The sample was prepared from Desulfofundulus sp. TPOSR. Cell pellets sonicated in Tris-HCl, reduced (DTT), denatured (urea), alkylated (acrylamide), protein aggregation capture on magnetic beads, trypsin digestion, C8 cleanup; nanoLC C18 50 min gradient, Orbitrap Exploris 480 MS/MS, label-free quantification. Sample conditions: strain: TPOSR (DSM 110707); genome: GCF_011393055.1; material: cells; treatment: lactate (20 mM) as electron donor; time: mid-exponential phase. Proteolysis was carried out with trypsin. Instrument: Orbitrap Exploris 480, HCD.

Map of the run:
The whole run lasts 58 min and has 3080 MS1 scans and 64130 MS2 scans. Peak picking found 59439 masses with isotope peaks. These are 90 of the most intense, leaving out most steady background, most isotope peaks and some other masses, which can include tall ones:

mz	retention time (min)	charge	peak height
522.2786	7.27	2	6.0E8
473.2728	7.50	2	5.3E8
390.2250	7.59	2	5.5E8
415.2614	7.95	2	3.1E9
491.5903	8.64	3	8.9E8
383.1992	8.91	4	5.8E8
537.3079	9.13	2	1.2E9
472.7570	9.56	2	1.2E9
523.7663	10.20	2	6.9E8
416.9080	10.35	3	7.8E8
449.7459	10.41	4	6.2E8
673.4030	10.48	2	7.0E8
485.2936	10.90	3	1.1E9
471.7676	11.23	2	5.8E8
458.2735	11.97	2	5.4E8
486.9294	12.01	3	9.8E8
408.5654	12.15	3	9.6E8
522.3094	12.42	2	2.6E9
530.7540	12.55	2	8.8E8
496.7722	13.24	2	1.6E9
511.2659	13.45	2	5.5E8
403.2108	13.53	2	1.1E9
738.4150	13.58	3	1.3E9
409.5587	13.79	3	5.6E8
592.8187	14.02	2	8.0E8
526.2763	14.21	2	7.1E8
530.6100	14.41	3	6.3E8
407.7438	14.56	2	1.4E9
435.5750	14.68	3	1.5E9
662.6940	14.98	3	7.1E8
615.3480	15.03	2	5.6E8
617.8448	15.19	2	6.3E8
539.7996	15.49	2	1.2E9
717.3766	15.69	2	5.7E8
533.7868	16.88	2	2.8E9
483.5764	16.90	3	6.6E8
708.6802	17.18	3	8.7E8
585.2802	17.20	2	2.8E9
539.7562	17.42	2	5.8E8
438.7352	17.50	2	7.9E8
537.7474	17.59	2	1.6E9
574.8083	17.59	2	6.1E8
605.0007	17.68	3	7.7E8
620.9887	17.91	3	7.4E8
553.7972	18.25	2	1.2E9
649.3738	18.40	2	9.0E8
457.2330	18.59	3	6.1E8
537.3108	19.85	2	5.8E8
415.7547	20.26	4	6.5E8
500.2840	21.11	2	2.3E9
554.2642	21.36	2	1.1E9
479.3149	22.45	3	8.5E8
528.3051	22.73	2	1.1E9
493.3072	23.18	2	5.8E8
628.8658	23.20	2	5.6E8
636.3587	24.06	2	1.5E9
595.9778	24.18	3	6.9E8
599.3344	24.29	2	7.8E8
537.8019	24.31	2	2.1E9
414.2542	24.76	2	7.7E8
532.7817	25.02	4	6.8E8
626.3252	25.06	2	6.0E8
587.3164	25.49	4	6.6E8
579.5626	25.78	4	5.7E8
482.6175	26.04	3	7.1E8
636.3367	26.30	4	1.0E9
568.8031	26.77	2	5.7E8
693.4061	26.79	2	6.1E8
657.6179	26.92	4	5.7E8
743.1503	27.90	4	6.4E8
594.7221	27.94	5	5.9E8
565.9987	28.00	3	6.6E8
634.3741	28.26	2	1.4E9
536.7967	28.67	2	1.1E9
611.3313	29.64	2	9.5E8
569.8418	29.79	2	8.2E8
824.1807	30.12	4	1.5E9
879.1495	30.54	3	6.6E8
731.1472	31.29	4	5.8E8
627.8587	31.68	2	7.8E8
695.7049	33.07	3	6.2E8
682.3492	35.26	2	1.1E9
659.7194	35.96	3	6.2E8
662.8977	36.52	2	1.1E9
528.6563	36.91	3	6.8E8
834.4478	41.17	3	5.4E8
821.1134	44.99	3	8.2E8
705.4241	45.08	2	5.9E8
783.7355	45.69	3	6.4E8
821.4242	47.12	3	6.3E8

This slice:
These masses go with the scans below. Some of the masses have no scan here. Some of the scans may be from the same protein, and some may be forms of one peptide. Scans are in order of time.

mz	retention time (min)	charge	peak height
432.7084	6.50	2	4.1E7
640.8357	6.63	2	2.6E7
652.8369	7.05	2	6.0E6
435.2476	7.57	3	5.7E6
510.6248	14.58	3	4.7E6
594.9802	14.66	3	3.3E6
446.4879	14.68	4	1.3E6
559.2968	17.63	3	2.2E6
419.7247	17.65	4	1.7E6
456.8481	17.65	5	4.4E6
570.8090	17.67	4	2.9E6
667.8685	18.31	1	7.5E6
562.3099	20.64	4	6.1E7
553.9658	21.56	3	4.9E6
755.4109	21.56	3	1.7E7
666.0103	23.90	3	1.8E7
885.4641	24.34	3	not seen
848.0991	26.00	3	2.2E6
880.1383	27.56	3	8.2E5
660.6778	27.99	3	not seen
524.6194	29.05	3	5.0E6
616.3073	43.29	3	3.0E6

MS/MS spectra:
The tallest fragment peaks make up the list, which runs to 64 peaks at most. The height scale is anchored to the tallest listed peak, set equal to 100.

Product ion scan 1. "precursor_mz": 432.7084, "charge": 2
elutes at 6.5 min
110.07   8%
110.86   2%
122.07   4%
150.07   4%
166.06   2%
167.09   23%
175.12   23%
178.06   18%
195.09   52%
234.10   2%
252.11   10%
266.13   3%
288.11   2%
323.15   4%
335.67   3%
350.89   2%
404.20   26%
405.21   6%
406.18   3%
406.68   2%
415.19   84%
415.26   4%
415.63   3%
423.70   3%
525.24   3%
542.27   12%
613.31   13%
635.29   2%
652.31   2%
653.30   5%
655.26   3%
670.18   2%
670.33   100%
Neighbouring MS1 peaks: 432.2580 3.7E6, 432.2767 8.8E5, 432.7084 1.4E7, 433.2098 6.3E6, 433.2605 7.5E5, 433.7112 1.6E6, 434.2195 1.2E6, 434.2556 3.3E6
Likeliest peptide: GHGAHTER (very strong)
Marked peaks:
110.07,immonium H
167.09,a2
175.12,y1
195.09,b2
234.10,b3-H2O
252.11,b3
266.13,int HGA
323.15,b4
335.67,y6^2
404.20,y7^2
405.21,y3
423.70,precursor-H2O^2
525.24,y4-NH3
542.27,y4
613.31,y5
652.31,y6-H2O
653.30,y6-NH3
670.33,y6

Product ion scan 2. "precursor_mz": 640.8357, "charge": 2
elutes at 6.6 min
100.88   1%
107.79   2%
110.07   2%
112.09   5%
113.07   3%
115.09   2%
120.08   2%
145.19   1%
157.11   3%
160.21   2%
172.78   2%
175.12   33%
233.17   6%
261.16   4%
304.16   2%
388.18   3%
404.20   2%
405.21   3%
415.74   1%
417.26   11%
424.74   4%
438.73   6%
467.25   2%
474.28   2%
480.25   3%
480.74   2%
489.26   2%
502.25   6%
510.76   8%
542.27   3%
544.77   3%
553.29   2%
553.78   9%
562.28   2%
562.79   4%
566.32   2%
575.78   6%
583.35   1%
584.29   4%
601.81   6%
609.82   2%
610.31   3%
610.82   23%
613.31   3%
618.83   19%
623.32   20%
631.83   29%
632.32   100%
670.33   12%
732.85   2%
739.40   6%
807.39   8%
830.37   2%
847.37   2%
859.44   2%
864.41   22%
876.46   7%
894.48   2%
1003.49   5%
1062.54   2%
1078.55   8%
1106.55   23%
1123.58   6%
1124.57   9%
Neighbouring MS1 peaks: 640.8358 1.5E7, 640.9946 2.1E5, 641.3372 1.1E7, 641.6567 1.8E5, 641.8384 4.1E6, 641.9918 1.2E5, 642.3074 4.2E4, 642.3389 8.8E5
Compared with scan 1, this peptide measures about 416.25 Da heavier. Shared peaks include that scan's y1, y3, y4, y5, y6 and y7^2. Shifted by that mass: that scan's b4 to 739.40 (b7 here).
Likeliest peptide: LFRGHGAHTER (very strong)
Marked peaks:
110.07,immonium H
112.09,immonium R-NH3
120.08,immonium F
157.11,y1-H2O
175.12,y1
233.17,a2
261.16,b2
304.16,y2
388.18,y3-NH3
404.20,y7^2
405.21,y3
417.26,b3
438.73,b8^2
474.28,b4
480.25,b9-H2O^2
480.74,b9-NH3^2
489.26,b9^2
502.25,y9-NH3^2
510.76,y9^2
542.27,y4
544.77,b10-H2O^2
553.78,b10^2
575.78,y10-NH3^2
584.29,y10^2
613.31,y5
631.83,precursor-H2O^2
632.32,precursor-NH3^2
670.33,y6
739.40,b7
807.39,y7
859.44,b8-NH3
864.41,y8
876.46,b8
1003.49,y9-NH3
1078.55,a10
1106.55,b10

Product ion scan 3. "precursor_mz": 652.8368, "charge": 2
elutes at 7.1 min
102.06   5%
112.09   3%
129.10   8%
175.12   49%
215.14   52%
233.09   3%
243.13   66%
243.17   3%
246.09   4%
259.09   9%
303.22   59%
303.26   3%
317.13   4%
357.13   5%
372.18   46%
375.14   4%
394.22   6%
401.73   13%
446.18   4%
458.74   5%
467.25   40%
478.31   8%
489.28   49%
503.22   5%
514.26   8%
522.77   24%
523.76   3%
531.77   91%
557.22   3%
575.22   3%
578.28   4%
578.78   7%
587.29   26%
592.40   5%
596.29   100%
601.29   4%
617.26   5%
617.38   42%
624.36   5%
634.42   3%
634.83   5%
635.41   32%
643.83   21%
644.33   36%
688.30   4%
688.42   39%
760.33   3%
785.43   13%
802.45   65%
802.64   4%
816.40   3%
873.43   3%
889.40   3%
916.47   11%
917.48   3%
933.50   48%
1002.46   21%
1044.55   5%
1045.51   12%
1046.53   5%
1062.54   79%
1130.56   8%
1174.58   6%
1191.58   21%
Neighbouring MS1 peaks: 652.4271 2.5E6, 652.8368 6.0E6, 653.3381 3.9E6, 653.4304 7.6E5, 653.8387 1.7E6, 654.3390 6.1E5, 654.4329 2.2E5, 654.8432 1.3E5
Likeliest peptide: IEEMNAKGEKR (very strong)
Marked peaks:
102.06,immonium E
112.09,immonium R-NH3
175.12,y1
215.14,a2
243.13,b2
246.09,int MN
259.09,int EE
303.22,y2
317.13,int MNA
357.13,int EMN-H2O
372.18,b3
375.14,int EMN
401.73,y7^2
458.74,y8-NH3^2
467.25,y8^2
489.28,y4
503.22,b4
522.77,y9-H2O^2
531.77,y9^2
587.29,y10-H2O^2
596.29,y10^2
617.26,b5
617.38,y5
643.83,precursor-H2O^2
644.33,precursor-NH3^2
688.30,b6
688.42,y6
785.43,y7-NH3
802.45,y7
816.40,b7
916.47,y8-NH3
933.50,y8
1002.46,b9
1045.51,y9-NH3
1062.54,y9
1130.56,b10
1191.58,y10

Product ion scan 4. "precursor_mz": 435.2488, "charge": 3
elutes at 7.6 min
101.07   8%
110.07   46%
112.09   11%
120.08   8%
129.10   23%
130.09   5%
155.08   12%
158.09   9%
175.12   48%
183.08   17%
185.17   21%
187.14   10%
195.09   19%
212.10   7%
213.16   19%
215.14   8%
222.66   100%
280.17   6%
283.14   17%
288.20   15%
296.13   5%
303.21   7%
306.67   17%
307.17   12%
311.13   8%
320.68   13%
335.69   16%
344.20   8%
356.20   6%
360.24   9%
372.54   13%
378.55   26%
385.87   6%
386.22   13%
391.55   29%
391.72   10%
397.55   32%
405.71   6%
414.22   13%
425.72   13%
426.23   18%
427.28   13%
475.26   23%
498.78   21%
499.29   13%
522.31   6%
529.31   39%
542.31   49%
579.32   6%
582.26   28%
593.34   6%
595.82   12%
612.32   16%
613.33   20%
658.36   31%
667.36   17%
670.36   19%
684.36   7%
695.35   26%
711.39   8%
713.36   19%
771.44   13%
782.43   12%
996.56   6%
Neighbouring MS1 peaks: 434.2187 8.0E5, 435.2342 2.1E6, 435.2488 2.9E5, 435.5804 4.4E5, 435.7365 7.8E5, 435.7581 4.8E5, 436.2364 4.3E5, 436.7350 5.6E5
Likeliest peptide: IGHTLAVHDGRK (weak); else IGHTIAVHDGRK (weak)
Marked peaks (first sequence):
110.07,immonium H
112.09,immonium R-NH3
129.10,y1-H2O
130.09,y1-NH3
280.17,a3
296.13,int GHT
303.21,y2
306.67,y5^2
356.20,y6^2
360.24,y3
378.55,y10^3
391.72,y7^2
397.55,y11^3
475.26,y4
498.78,y9^2
522.31,b5
579.32,b11^2
593.34,b6
595.82,y11^2
612.32,y5
711.39,y6
782.43,y7
996.56,y9

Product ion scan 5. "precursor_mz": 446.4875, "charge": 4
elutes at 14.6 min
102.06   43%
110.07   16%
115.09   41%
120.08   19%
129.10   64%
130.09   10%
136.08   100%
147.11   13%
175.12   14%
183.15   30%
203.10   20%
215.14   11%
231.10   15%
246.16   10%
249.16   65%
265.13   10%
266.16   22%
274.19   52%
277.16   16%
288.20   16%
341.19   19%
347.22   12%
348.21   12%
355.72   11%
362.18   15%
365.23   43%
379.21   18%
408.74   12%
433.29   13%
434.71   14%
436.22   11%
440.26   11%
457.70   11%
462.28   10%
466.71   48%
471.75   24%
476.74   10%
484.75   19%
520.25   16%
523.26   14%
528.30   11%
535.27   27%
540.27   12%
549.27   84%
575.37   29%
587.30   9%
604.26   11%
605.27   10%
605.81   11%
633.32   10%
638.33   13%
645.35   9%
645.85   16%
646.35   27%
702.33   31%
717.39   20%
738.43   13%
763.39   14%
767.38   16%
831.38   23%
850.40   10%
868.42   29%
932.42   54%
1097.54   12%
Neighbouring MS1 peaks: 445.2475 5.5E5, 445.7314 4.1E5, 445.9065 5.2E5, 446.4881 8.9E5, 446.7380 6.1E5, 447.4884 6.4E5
Likeliest peptide: KHVPIYITEDM(ox)VGHK (very strong)
Marked peaks:
102.06,immonium E
110.07,immonium H
129.10,y1-H2O
130.09,y1-NH3
136.08,immonium Y
147.11,y1
266.16,b2
341.19,y3
347.22,b3-H2O
348.21,b3-NH3
365.23,b3
434.71,y8-CH4SO^2
440.26,y4
462.28,b4
466.71,y8^2
523.26,y9^2
575.37,b5
587.30,y5
638.33,y6-CH4SO
702.33,y6
717.39,int PIYITE
738.43,b6
767.38,y7-CH4SO
868.42,y8-CH4SO
932.42,y8

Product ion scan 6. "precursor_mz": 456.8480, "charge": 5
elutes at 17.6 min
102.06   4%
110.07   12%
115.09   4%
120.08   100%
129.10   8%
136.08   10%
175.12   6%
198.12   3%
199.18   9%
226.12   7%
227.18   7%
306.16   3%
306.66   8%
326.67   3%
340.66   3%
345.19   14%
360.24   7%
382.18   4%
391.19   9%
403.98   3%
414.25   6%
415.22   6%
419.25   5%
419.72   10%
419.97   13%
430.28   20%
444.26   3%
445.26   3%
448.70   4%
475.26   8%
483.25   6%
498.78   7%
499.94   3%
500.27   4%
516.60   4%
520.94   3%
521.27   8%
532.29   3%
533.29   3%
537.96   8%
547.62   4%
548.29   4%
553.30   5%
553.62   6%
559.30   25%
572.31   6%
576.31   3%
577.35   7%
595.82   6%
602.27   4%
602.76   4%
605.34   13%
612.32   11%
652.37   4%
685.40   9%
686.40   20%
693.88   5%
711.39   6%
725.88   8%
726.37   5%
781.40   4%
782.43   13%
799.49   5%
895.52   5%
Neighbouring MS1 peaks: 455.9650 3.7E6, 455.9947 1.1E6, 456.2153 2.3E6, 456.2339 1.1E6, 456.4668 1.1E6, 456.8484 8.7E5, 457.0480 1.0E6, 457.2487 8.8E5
Likeliest peptide: RSTIFPQM(ox)IGHTLAVHDGRK (weak); else RSTIFPQM(ox)IGHTIAVHDGRK (weak)
Marked peaks (first sequence):
110.07,immonium H
120.08,immonium F
129.10,y1-H2O
198.12,int PQ-CO
226.12,int PQ
306.66,y5^2
345.19,b3
360.24,y3
475.26,y4
498.78,y9^2
559.30,y15^3
577.35,a5
595.82,y11^2
605.34,b5
612.32,y5
652.37,y12^2
693.88,y13-CH4SO^2
711.39,y6
725.88,y13^2
781.40,y14-NH3^2
782.43,y7
895.52,y8

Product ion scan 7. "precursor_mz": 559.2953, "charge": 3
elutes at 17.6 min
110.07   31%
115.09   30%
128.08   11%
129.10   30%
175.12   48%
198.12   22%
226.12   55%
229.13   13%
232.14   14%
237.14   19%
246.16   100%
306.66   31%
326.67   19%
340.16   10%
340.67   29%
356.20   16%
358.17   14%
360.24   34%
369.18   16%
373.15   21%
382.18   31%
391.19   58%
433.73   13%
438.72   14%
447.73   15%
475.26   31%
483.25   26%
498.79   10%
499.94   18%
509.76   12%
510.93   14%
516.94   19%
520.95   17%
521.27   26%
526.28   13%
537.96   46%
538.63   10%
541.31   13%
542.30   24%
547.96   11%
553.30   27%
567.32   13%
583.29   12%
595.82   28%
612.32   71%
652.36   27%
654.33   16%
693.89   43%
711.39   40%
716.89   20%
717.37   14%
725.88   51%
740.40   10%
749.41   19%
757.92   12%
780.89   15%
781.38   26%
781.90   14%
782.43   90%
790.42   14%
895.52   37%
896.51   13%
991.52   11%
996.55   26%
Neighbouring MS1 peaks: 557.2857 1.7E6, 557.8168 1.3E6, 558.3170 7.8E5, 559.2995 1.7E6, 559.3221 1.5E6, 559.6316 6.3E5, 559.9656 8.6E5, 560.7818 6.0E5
Likeliest peptide: PQM(ox)IGHTLAVHDGRK (weak); else PQM(ox)IGHTIAVHDGRK (weak)
Marked peaks (first sequence):
110.07,immonium H
129.10,y1-H2O
198.12,a2
226.12,b2
229.13,y4-H2O^2
237.14,int VH
306.66,y5^2
340.67,b6^2
356.20,y6^2
360.24,y3
373.15,b3
382.18,b7-H2O^2
391.19,b7^2
438.72,b8-H2O^2
447.73,b8^2
475.26,y4
483.25,b9^2
498.79,y9^2
537.96,precursor-CH4SO^3
553.30,precursor-H2O^3
567.32,y10^2
595.82,y11^2
612.32,y5
652.36,y12^2
693.89,y13-CH4SO^2
711.39,y6
716.89,y13-H2O^2
717.37,y13-NH3^2
725.88,y13^2
782.43,y7
895.52,y8
996.55,y9

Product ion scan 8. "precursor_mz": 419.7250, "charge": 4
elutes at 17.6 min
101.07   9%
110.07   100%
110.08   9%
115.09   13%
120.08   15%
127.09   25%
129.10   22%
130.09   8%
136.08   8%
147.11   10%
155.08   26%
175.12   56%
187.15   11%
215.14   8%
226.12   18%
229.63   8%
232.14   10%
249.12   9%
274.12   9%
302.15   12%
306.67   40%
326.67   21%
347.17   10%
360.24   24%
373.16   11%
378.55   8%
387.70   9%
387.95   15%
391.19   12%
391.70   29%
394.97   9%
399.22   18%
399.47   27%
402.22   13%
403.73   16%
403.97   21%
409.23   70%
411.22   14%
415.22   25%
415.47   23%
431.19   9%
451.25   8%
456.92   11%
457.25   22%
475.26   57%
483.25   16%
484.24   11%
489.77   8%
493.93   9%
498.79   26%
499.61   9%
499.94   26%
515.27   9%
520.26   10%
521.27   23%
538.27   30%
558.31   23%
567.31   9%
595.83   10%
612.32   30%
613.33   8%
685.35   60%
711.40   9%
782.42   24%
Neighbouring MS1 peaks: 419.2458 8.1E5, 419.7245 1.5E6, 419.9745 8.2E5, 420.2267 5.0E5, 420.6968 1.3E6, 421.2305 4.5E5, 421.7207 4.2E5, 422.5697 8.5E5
Likeliest peptide: PQM(ox)IGHTLAVHDGRK (weak); else PQM(ox)IGHTIAVHDGRK (weak)
Marked peaks (first sequence):
101.07,immonium Q
110.07,immonium H
129.10,y1-H2O
130.09,y1-NH3
147.11,y1
187.15,int TL-CO
215.14,int TL
226.12,b2
306.67,y5^2
360.24,y3
373.16,b3
378.55,y10^3
391.19,b7^2
403.73,precursor-CH4SO^4
403.97,precursor-CH4SO^4 iso1
415.22,precursor-H2O^4
415.47,precursor-NH3^4
457.25,y4-H2O
475.26,y4
483.25,b9^2
489.77,y9-H2O^2
498.79,y9^2
558.31,y10-H2O^2
567.31,y10^2
595.83,y11^2
612.32,y5
711.40,y6
782.42,y7

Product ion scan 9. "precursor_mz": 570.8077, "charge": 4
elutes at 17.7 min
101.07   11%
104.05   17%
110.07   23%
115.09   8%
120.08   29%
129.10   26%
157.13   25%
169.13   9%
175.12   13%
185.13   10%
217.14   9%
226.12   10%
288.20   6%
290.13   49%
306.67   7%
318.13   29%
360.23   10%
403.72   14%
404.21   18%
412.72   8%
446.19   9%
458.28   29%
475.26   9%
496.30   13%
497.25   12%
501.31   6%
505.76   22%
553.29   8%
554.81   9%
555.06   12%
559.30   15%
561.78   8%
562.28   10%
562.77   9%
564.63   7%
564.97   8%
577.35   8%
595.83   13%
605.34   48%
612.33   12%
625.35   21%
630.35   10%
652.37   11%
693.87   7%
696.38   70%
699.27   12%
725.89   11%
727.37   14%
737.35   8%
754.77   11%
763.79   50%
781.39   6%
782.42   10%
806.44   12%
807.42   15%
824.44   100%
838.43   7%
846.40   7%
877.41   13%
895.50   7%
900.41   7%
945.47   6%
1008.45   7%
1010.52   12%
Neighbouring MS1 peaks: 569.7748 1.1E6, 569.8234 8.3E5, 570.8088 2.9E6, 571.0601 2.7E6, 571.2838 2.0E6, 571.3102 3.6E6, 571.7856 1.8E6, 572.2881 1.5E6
Likeliest peptide: RSTIFPQM(ox)IGHTLAVHDGRK (weak); else RSTIFPQM(ox)IGHTIAVHDGRK (weak)
Marked peaks (first sequence):
101.07,immonium Q
104.05,immonium M
110.07,immonium H
120.08,immonium F
129.10,y1-H2O
306.67,y5^2
360.23,y3
458.28,b4
475.26,y4
554.81,precursor-CH4SO^4
555.06,precursor-CH4SO^4 iso1
559.30,y15^3
577.35,a5
595.83,y11^2
605.34,b5
612.33,y5
652.37,y12^2
725.89,y13^2
781.39,y14-NH3^2
782.42,y7
806.44,y15-CH4SO^2
838.43,y15^2
895.50,y8
1010.52,y18-NH3^2
Probably mixed in: MWQAEAHIR/2 at m/z 571.28, with y1 175.12, y2 288.20, b2 318.13, b3 446.19, y4 496.30, y5 625.35, y6 696.38, y7 824.44

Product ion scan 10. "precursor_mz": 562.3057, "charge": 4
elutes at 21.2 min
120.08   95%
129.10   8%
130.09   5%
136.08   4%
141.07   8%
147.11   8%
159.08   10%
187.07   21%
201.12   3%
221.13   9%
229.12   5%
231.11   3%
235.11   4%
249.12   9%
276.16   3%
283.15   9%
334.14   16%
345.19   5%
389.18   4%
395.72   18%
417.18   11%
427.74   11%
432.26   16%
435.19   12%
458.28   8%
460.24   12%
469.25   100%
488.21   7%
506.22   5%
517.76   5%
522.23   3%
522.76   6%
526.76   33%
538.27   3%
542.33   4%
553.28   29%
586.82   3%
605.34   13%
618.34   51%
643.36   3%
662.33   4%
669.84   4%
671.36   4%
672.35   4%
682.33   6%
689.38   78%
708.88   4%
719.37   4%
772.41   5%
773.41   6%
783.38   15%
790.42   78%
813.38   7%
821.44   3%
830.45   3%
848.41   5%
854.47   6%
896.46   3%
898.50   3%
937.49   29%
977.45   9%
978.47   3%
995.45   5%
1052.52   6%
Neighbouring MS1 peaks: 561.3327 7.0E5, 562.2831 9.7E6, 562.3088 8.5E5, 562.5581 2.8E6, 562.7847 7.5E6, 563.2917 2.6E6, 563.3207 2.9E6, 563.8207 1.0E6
Likeliest peptide: RSTIFPQMIGHT(-h2o)LAVHDGRK (very weak); else RSTIFPQMIGHTLAVHD(-h2o)GRK (very weak); else RSTIFPQMIGHTIAVHD(-h2o)GRK (very weak)
Marked peaks (first sequence):
120.08,immonium F
129.10,y1-H2O
130.09,y1-NH3
147.11,y1
221.13,b4-NH3^2
345.19,b3
458.28,b4
586.82,y11^2
605.34,b5
643.36,y12^2
708.88,y13^2
821.44,y15^2
830.45,b7

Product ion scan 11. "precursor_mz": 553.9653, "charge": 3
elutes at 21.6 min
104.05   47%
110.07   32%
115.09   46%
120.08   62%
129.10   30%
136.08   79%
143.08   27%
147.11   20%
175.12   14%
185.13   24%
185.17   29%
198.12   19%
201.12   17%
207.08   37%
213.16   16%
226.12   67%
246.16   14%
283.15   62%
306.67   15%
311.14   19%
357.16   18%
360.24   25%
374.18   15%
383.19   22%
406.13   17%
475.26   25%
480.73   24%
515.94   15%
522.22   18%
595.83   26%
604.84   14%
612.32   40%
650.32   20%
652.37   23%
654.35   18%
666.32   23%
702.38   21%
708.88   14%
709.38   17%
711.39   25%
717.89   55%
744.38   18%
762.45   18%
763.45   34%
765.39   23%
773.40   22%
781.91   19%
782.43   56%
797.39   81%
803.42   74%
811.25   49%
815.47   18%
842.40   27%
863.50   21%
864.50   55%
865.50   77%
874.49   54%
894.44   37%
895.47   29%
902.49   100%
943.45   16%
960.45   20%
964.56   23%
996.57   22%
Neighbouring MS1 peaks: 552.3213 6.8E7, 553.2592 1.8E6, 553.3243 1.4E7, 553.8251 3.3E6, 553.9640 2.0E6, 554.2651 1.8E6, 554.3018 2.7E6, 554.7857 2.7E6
Likeliest peptide: PQMIGHTLAVHDGRK (weak); else PQMIGHTIAVHDGRK (weak)
Marked peaks (first sequence):
104.05,immonium M
110.07,immonium H
129.10,y1-H2O
147.11,y1
198.12,a2
226.12,b2
306.67,y5^2
357.16,b3
360.24,y3
374.18,b7-H2O^2
383.19,b7^2
475.26,y4
595.83,y11^2
612.32,y5
652.37,y12^2
708.88,y13-H2O^2
709.38,y13-NH3^2
711.39,y6
717.89,y13^2
773.40,y14-NH3^2
781.91,y14^2
782.43,y7
996.57,y9

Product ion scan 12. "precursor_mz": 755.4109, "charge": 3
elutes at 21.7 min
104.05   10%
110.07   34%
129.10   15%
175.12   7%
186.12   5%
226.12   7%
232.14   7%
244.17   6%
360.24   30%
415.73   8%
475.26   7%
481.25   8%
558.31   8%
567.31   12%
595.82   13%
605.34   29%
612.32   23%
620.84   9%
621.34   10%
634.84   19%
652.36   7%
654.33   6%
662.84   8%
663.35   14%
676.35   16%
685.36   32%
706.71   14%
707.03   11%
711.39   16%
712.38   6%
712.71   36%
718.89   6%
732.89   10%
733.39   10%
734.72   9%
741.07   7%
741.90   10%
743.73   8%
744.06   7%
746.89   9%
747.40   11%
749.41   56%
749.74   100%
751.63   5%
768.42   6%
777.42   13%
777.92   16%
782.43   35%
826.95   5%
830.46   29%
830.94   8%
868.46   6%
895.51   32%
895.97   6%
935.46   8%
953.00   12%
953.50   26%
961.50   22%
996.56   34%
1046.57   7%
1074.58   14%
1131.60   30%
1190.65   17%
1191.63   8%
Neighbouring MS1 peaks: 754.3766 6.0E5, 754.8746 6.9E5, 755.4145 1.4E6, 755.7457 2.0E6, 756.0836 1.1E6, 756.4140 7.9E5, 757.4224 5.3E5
Likeliest peptide: RSTIFPQMIGHTLAVHDGRK (weak); else RSTIFPQMIGHTIAVHDGRK (weak)
Marked peaks (first sequence):
104.05,immonium M
110.07,immonium H
129.10,y1-H2O
226.12,int PQ
360.24,y3
415.73,b7^2
475.26,y4
481.25,b8^2
558.31,y10-H2O^2
567.31,y10^2
595.82,y11^2
605.34,b5
612.32,y5
634.84,b11^2
652.36,y12^2
676.35,b12-H2O^2
685.36,b12^2
711.39,y6
732.89,b13-H2O^2
733.39,b13-NH3^2
741.90,b13^2
749.41,precursor-H2O^3
749.74,precursor-NH3^3
768.42,b14-H2O^2
777.42,b14^2
777.92,b14^2 iso1
782.43,y7
826.95,b15^2
830.46,b7
895.51,y8
953.00,b17^2
953.50,b17^2 iso1
961.50,b8
996.56,y9
1074.58,b9
1131.60,b10
1190.65,y11

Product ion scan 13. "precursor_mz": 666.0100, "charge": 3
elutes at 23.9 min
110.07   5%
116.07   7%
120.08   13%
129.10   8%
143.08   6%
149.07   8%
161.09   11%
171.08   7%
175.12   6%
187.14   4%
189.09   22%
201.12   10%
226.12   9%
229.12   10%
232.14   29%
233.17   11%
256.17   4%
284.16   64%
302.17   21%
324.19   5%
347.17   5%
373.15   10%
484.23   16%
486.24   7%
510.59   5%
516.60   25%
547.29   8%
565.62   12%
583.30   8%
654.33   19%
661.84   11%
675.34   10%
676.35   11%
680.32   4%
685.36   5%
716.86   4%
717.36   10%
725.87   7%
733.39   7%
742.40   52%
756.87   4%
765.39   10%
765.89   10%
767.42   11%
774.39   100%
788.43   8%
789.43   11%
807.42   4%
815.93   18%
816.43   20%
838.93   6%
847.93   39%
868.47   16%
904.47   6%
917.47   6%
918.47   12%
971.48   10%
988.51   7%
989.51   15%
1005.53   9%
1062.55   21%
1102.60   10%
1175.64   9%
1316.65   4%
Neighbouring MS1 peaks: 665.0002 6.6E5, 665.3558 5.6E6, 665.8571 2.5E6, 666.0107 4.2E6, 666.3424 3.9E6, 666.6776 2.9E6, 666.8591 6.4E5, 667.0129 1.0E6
Likeliest peptide: STIFPQM(ox)IGHTLAVHDGR (weak); else STIFPQM(ox)IGHTIAVHDGR (weak)
Marked peaks (first sequence):
110.07,immonium H
120.08,immonium F
161.09,a2
171.08,b2-H2O
175.12,y1
189.09,b2
226.12,int PQ
232.14,y2
284.16,b3-H2O
302.17,b3
347.17,y3
373.15,int PQM(ox)
484.23,y4
486.24,int PQM(ox)I
565.62,y15^3
583.30,y5
654.33,y6
661.84,y12^2
680.32,int PQM(ox)IGH
716.86,y13-H2O^2
717.36,y13-NH3^2
725.87,y13^2
742.40,y14-CH4SO^2
765.39,y14-H2O^2
765.89,y14-NH3^2
767.42,y7
774.39,y14^2
815.93,y15-CH4SO^2
816.43,b15-H2O^2
838.93,y15-H2O^2
847.93,y15^2
868.47,y8
904.47,y16^2
1005.53,y9
1062.55,y10
1175.64,y11
Probably mixed in: EVLAEIQGSEVR/2 at m/z 665.36, with b2 229.12, y5 547.29, y6 675.34, y7 788.43, y8 917.47, y9 988.51

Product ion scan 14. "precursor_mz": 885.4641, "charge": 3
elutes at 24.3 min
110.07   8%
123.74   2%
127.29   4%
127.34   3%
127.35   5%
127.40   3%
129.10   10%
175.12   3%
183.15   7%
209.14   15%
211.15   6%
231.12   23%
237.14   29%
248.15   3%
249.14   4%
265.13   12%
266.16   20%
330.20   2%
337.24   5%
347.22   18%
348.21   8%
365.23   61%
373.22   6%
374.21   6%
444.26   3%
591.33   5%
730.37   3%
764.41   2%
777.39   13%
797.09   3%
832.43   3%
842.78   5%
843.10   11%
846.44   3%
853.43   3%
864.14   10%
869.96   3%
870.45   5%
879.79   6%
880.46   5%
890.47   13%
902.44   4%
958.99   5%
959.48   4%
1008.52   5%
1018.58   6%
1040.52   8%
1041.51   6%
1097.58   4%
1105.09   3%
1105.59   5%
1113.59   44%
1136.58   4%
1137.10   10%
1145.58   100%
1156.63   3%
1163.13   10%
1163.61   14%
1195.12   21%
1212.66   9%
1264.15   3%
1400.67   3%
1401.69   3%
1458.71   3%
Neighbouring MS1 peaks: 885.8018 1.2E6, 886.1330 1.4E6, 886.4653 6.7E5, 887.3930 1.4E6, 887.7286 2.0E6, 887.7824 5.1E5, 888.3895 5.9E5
Compared with scan 5, the neutral mass is about 871.45 Da heavier. Shared peaks include scan 5's b2 and b3. Moved by the same mass, divided by the ion's charge: that scan's y1 to 1018.58 (y9 here), y3 to 1212.66 (y11 here), y8^2 to 902.44 (y16^2 here), y9^2 to 958.99 (y17^2 here).
Likeliest peptide: KHVPIYITEDM(ox)VGHKLGEFAPTR (very strong)
Marked peaks:
110.07,immonium H
175.12,y1
183.15,int PI-CO
209.14,int HV-CO
211.15,int PI
237.14,int HV
248.15,b2-H2O
249.14,b2-NH3
266.16,b2
337.24,a3
347.22,b3-H2O
365.23,b3
373.22,y3
374.21,int PIY
444.26,y4
591.33,y5
777.39,y7
797.09,y21^3
879.79,precursor-NH3^3
890.47,y8
902.44,y16^2
958.99,y17^2
1008.52,y18-CH4SO^2
1018.58,y9
1040.52,y18^2
1113.59,y20-CH4SO^2
1136.58,y20-H2O^2
1145.58,y20^2
1195.12,y21^2
1212.66,y11

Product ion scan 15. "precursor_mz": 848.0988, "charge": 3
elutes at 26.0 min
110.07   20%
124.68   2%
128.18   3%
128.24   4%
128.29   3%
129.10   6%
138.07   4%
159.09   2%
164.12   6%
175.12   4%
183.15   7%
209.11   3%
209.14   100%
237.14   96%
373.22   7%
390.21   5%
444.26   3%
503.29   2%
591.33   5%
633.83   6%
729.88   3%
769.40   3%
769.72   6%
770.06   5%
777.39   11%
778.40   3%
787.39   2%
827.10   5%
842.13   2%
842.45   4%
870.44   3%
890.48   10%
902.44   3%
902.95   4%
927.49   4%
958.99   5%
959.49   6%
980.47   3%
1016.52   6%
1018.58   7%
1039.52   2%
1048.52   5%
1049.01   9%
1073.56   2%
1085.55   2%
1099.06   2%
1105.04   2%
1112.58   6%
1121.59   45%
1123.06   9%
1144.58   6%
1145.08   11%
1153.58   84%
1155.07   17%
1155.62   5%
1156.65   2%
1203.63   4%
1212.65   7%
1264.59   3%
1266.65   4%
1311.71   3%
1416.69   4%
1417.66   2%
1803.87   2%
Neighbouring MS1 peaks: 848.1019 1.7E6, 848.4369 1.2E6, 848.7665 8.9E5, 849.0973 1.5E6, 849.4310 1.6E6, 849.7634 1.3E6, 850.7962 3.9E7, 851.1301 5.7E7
Likeliest peptide: none found

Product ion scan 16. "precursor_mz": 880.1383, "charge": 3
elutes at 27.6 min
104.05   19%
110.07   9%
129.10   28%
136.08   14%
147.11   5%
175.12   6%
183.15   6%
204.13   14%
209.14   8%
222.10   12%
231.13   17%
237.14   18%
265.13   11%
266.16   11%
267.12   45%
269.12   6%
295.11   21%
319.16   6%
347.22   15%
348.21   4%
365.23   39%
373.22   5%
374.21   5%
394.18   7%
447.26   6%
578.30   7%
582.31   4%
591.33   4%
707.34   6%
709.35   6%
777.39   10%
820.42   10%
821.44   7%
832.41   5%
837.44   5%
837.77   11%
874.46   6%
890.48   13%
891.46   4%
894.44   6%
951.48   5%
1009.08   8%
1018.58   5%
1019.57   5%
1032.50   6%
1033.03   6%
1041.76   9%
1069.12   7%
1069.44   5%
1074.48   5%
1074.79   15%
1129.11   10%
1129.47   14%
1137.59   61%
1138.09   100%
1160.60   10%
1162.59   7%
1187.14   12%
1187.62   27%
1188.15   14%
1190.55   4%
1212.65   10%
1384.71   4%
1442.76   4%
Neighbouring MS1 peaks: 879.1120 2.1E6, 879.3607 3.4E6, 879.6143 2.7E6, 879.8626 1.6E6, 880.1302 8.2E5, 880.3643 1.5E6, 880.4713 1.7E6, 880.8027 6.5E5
Compared with scan 14, the neutral mass is about 15.98 Da lighter. Shared peaks include that scan's b3, y1, y3, y5, y7, y8, y9 and y11. Moved by the same mass, divided by the ion's charge: that scan's y16^2 to 894.44, y18^2 to 1032.50, y20^2 to 1137.59.
Likeliest peptide: KHVPIYITEDMVGHKLGEFAPTR (very strong)
Marked peaks:
104.05,immonium M
110.07,immonium H
136.08,immonium Y
175.12,y1
266.16,b2
347.22,b3-H2O
348.21,b3-NH3
365.23,b3
373.22,y3
374.21,int PIY
591.33,y5
777.39,y7
837.44,y22^3
837.77,y22^3 iso1
874.46,precursor-NH3^3
890.48,y8
894.44,y16^2
1018.58,y9
1032.50,y18^2
1137.59,y20^2
1138.09,y20^2 iso1
1212.65,y11
1442.76,y13

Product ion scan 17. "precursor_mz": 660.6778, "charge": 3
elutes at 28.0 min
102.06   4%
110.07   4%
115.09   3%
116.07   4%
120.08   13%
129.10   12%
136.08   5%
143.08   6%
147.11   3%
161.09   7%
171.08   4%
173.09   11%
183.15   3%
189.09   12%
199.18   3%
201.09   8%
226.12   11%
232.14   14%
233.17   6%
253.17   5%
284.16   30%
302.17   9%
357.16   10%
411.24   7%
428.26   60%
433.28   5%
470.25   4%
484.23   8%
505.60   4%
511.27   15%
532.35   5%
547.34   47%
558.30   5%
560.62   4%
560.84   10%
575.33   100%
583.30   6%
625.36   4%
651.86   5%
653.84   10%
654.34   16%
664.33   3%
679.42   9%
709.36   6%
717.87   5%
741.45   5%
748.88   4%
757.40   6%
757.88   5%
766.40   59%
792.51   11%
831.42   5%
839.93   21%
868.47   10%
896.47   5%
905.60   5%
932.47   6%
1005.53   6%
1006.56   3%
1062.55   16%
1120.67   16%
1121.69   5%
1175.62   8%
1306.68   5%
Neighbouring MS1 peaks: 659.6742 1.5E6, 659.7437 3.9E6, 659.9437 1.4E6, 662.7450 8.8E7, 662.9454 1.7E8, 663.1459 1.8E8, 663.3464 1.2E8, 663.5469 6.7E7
Likeliest peptide: STIFPQMIGHTLAVHDGR (weak); else STIFPQMIGHTIAVHDGR (weak)
Marked peaks (first sequence):
110.07,immonium H
120.08,immonium F
161.09,a2
171.08,b2-H2O
189.09,b2
232.14,y2
284.16,b3-H2O
302.17,b3
357.16,int PQM
470.25,int PQMI
484.23,y4
583.30,y5
653.84,y12^2
654.34,y6
664.33,int PQMIGH
709.36,y13-NH3^2
717.87,y13^2
757.40,y14-H2O^2
757.88,y14-NH3^2
766.40,y14^2
831.42,y15-NH3^2
839.93,y15^2
868.47,y8
896.47,y16^2
1005.53,y9
1062.55,y10
1175.62,y11
1306.68,y12

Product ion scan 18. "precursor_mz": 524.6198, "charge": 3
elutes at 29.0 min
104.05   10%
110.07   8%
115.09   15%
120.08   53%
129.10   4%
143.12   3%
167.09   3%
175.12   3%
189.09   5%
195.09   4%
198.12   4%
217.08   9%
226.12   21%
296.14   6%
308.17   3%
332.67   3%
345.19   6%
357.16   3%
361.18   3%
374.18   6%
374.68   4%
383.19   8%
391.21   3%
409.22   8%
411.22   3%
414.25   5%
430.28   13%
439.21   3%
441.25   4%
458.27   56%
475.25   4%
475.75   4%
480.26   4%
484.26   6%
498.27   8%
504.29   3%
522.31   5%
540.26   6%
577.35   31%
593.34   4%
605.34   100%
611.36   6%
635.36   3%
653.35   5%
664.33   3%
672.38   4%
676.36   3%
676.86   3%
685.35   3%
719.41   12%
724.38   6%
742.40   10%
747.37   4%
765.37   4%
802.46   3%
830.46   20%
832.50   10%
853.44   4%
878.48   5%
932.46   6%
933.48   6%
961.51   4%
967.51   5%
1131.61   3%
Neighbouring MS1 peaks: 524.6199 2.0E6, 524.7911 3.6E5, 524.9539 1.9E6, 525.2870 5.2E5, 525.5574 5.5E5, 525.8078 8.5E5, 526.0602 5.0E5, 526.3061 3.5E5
Likeliest peptide: RSTIFPQMIGHTLA (weak); else RSTIFPQMIGHTIA (weak)
Marked peaks (first sequence):
104.05,immonium M
110.07,immonium H
120.08,immonium F
167.09,int GH-CO
189.09,int ST
195.09,int GH
198.12,int PQ-CO
226.12,int PQ
296.14,int GHT
308.17,int IGH
345.19,b3
357.16,int PQM
409.22,int IGHT
430.28,a4
439.21,int MIGH
441.25,y4
458.27,b4
475.25,y9-H2O^2
475.75,y9-NH3^2
480.26,y5-H2O
484.26,y9^2
498.27,y5
577.35,a5
593.34,y6-H2O
605.34,b5
611.36,y6
664.33,int PQMIGH
676.36,b12-H2O^2
676.86,b12-NH3^2
685.35,b12^2
724.38,y7-H2O
742.40,y7
802.46,a7
830.46,b7
853.44,y8-NH3
961.51,b8
967.51,y9
1131.61,b10

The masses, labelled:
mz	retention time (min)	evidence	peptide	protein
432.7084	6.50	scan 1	GHGAHTER	rpsS
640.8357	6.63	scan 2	LFRGHGAHTER	rpsS
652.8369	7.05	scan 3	IEEMNAKGEKR	rpsS
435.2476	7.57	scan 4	IGHTLAVHDGRK (I or L uncertain)	rpsS
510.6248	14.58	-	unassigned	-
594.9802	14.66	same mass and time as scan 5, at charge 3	KHVPIYITEDM(ox)VGHK	rpsS
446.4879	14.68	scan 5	KHVPIYITEDM(ox)VGHK	rpsS
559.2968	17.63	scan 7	PQM(ox)IGHTLAVHDGRK (I or L uncertain)	rpsS
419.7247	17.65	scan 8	PQM(ox)IGHTLAVHDGRK (I or L uncertain)	rpsS
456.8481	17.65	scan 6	RSTIFPQM(ox)IGHTLAVHDGRK (I or L uncertain)	rpsS
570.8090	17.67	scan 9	RSTIFPQM(ox)IGHTLAVHDGRK (I or L uncertain)	rpsS
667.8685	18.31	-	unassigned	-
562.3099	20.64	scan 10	RSTIFPQMIGHT(-h2o)LAVHDGRK (only a guess)	rpsS, if the peptide is right
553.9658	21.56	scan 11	PQMIGHTLAVHDGRK (I or L uncertain)	rpsS
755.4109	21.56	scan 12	RSTIFPQMIGHTLAVHDGRK (I or L uncertain)	rpsS
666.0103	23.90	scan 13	STIFPQM(ox)IGHTLAVHDGR (I or L uncertain)	rpsS
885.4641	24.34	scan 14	KHVPIYITEDM(ox)VGHKLGEFAPTR	rpsS
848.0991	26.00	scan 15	unassigned	-
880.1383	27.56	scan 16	KHVPIYITEDMVGHKLGEFAPTR	rpsS
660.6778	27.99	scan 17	STIFPQMIGHTLAVHDGR (I or L uncertain)	rpsS
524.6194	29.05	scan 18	RSTIFPQMIGHTLA (I or L uncertain)	rpsS
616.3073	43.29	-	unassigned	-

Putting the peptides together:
- Scans 1, 2, 3, 4, 5, 6, 7, 8, 9, 11, 12, 13, 14, 16, 17 and 18: 10 peptides of Small ribosomal subunit protein uS19 (rpsS, A0A1M6G877, Desulfofundulus thermosubterraneus). These scans cover residues 19-29 and 37-89 of its 94 residues. Scan 10 may belong here too.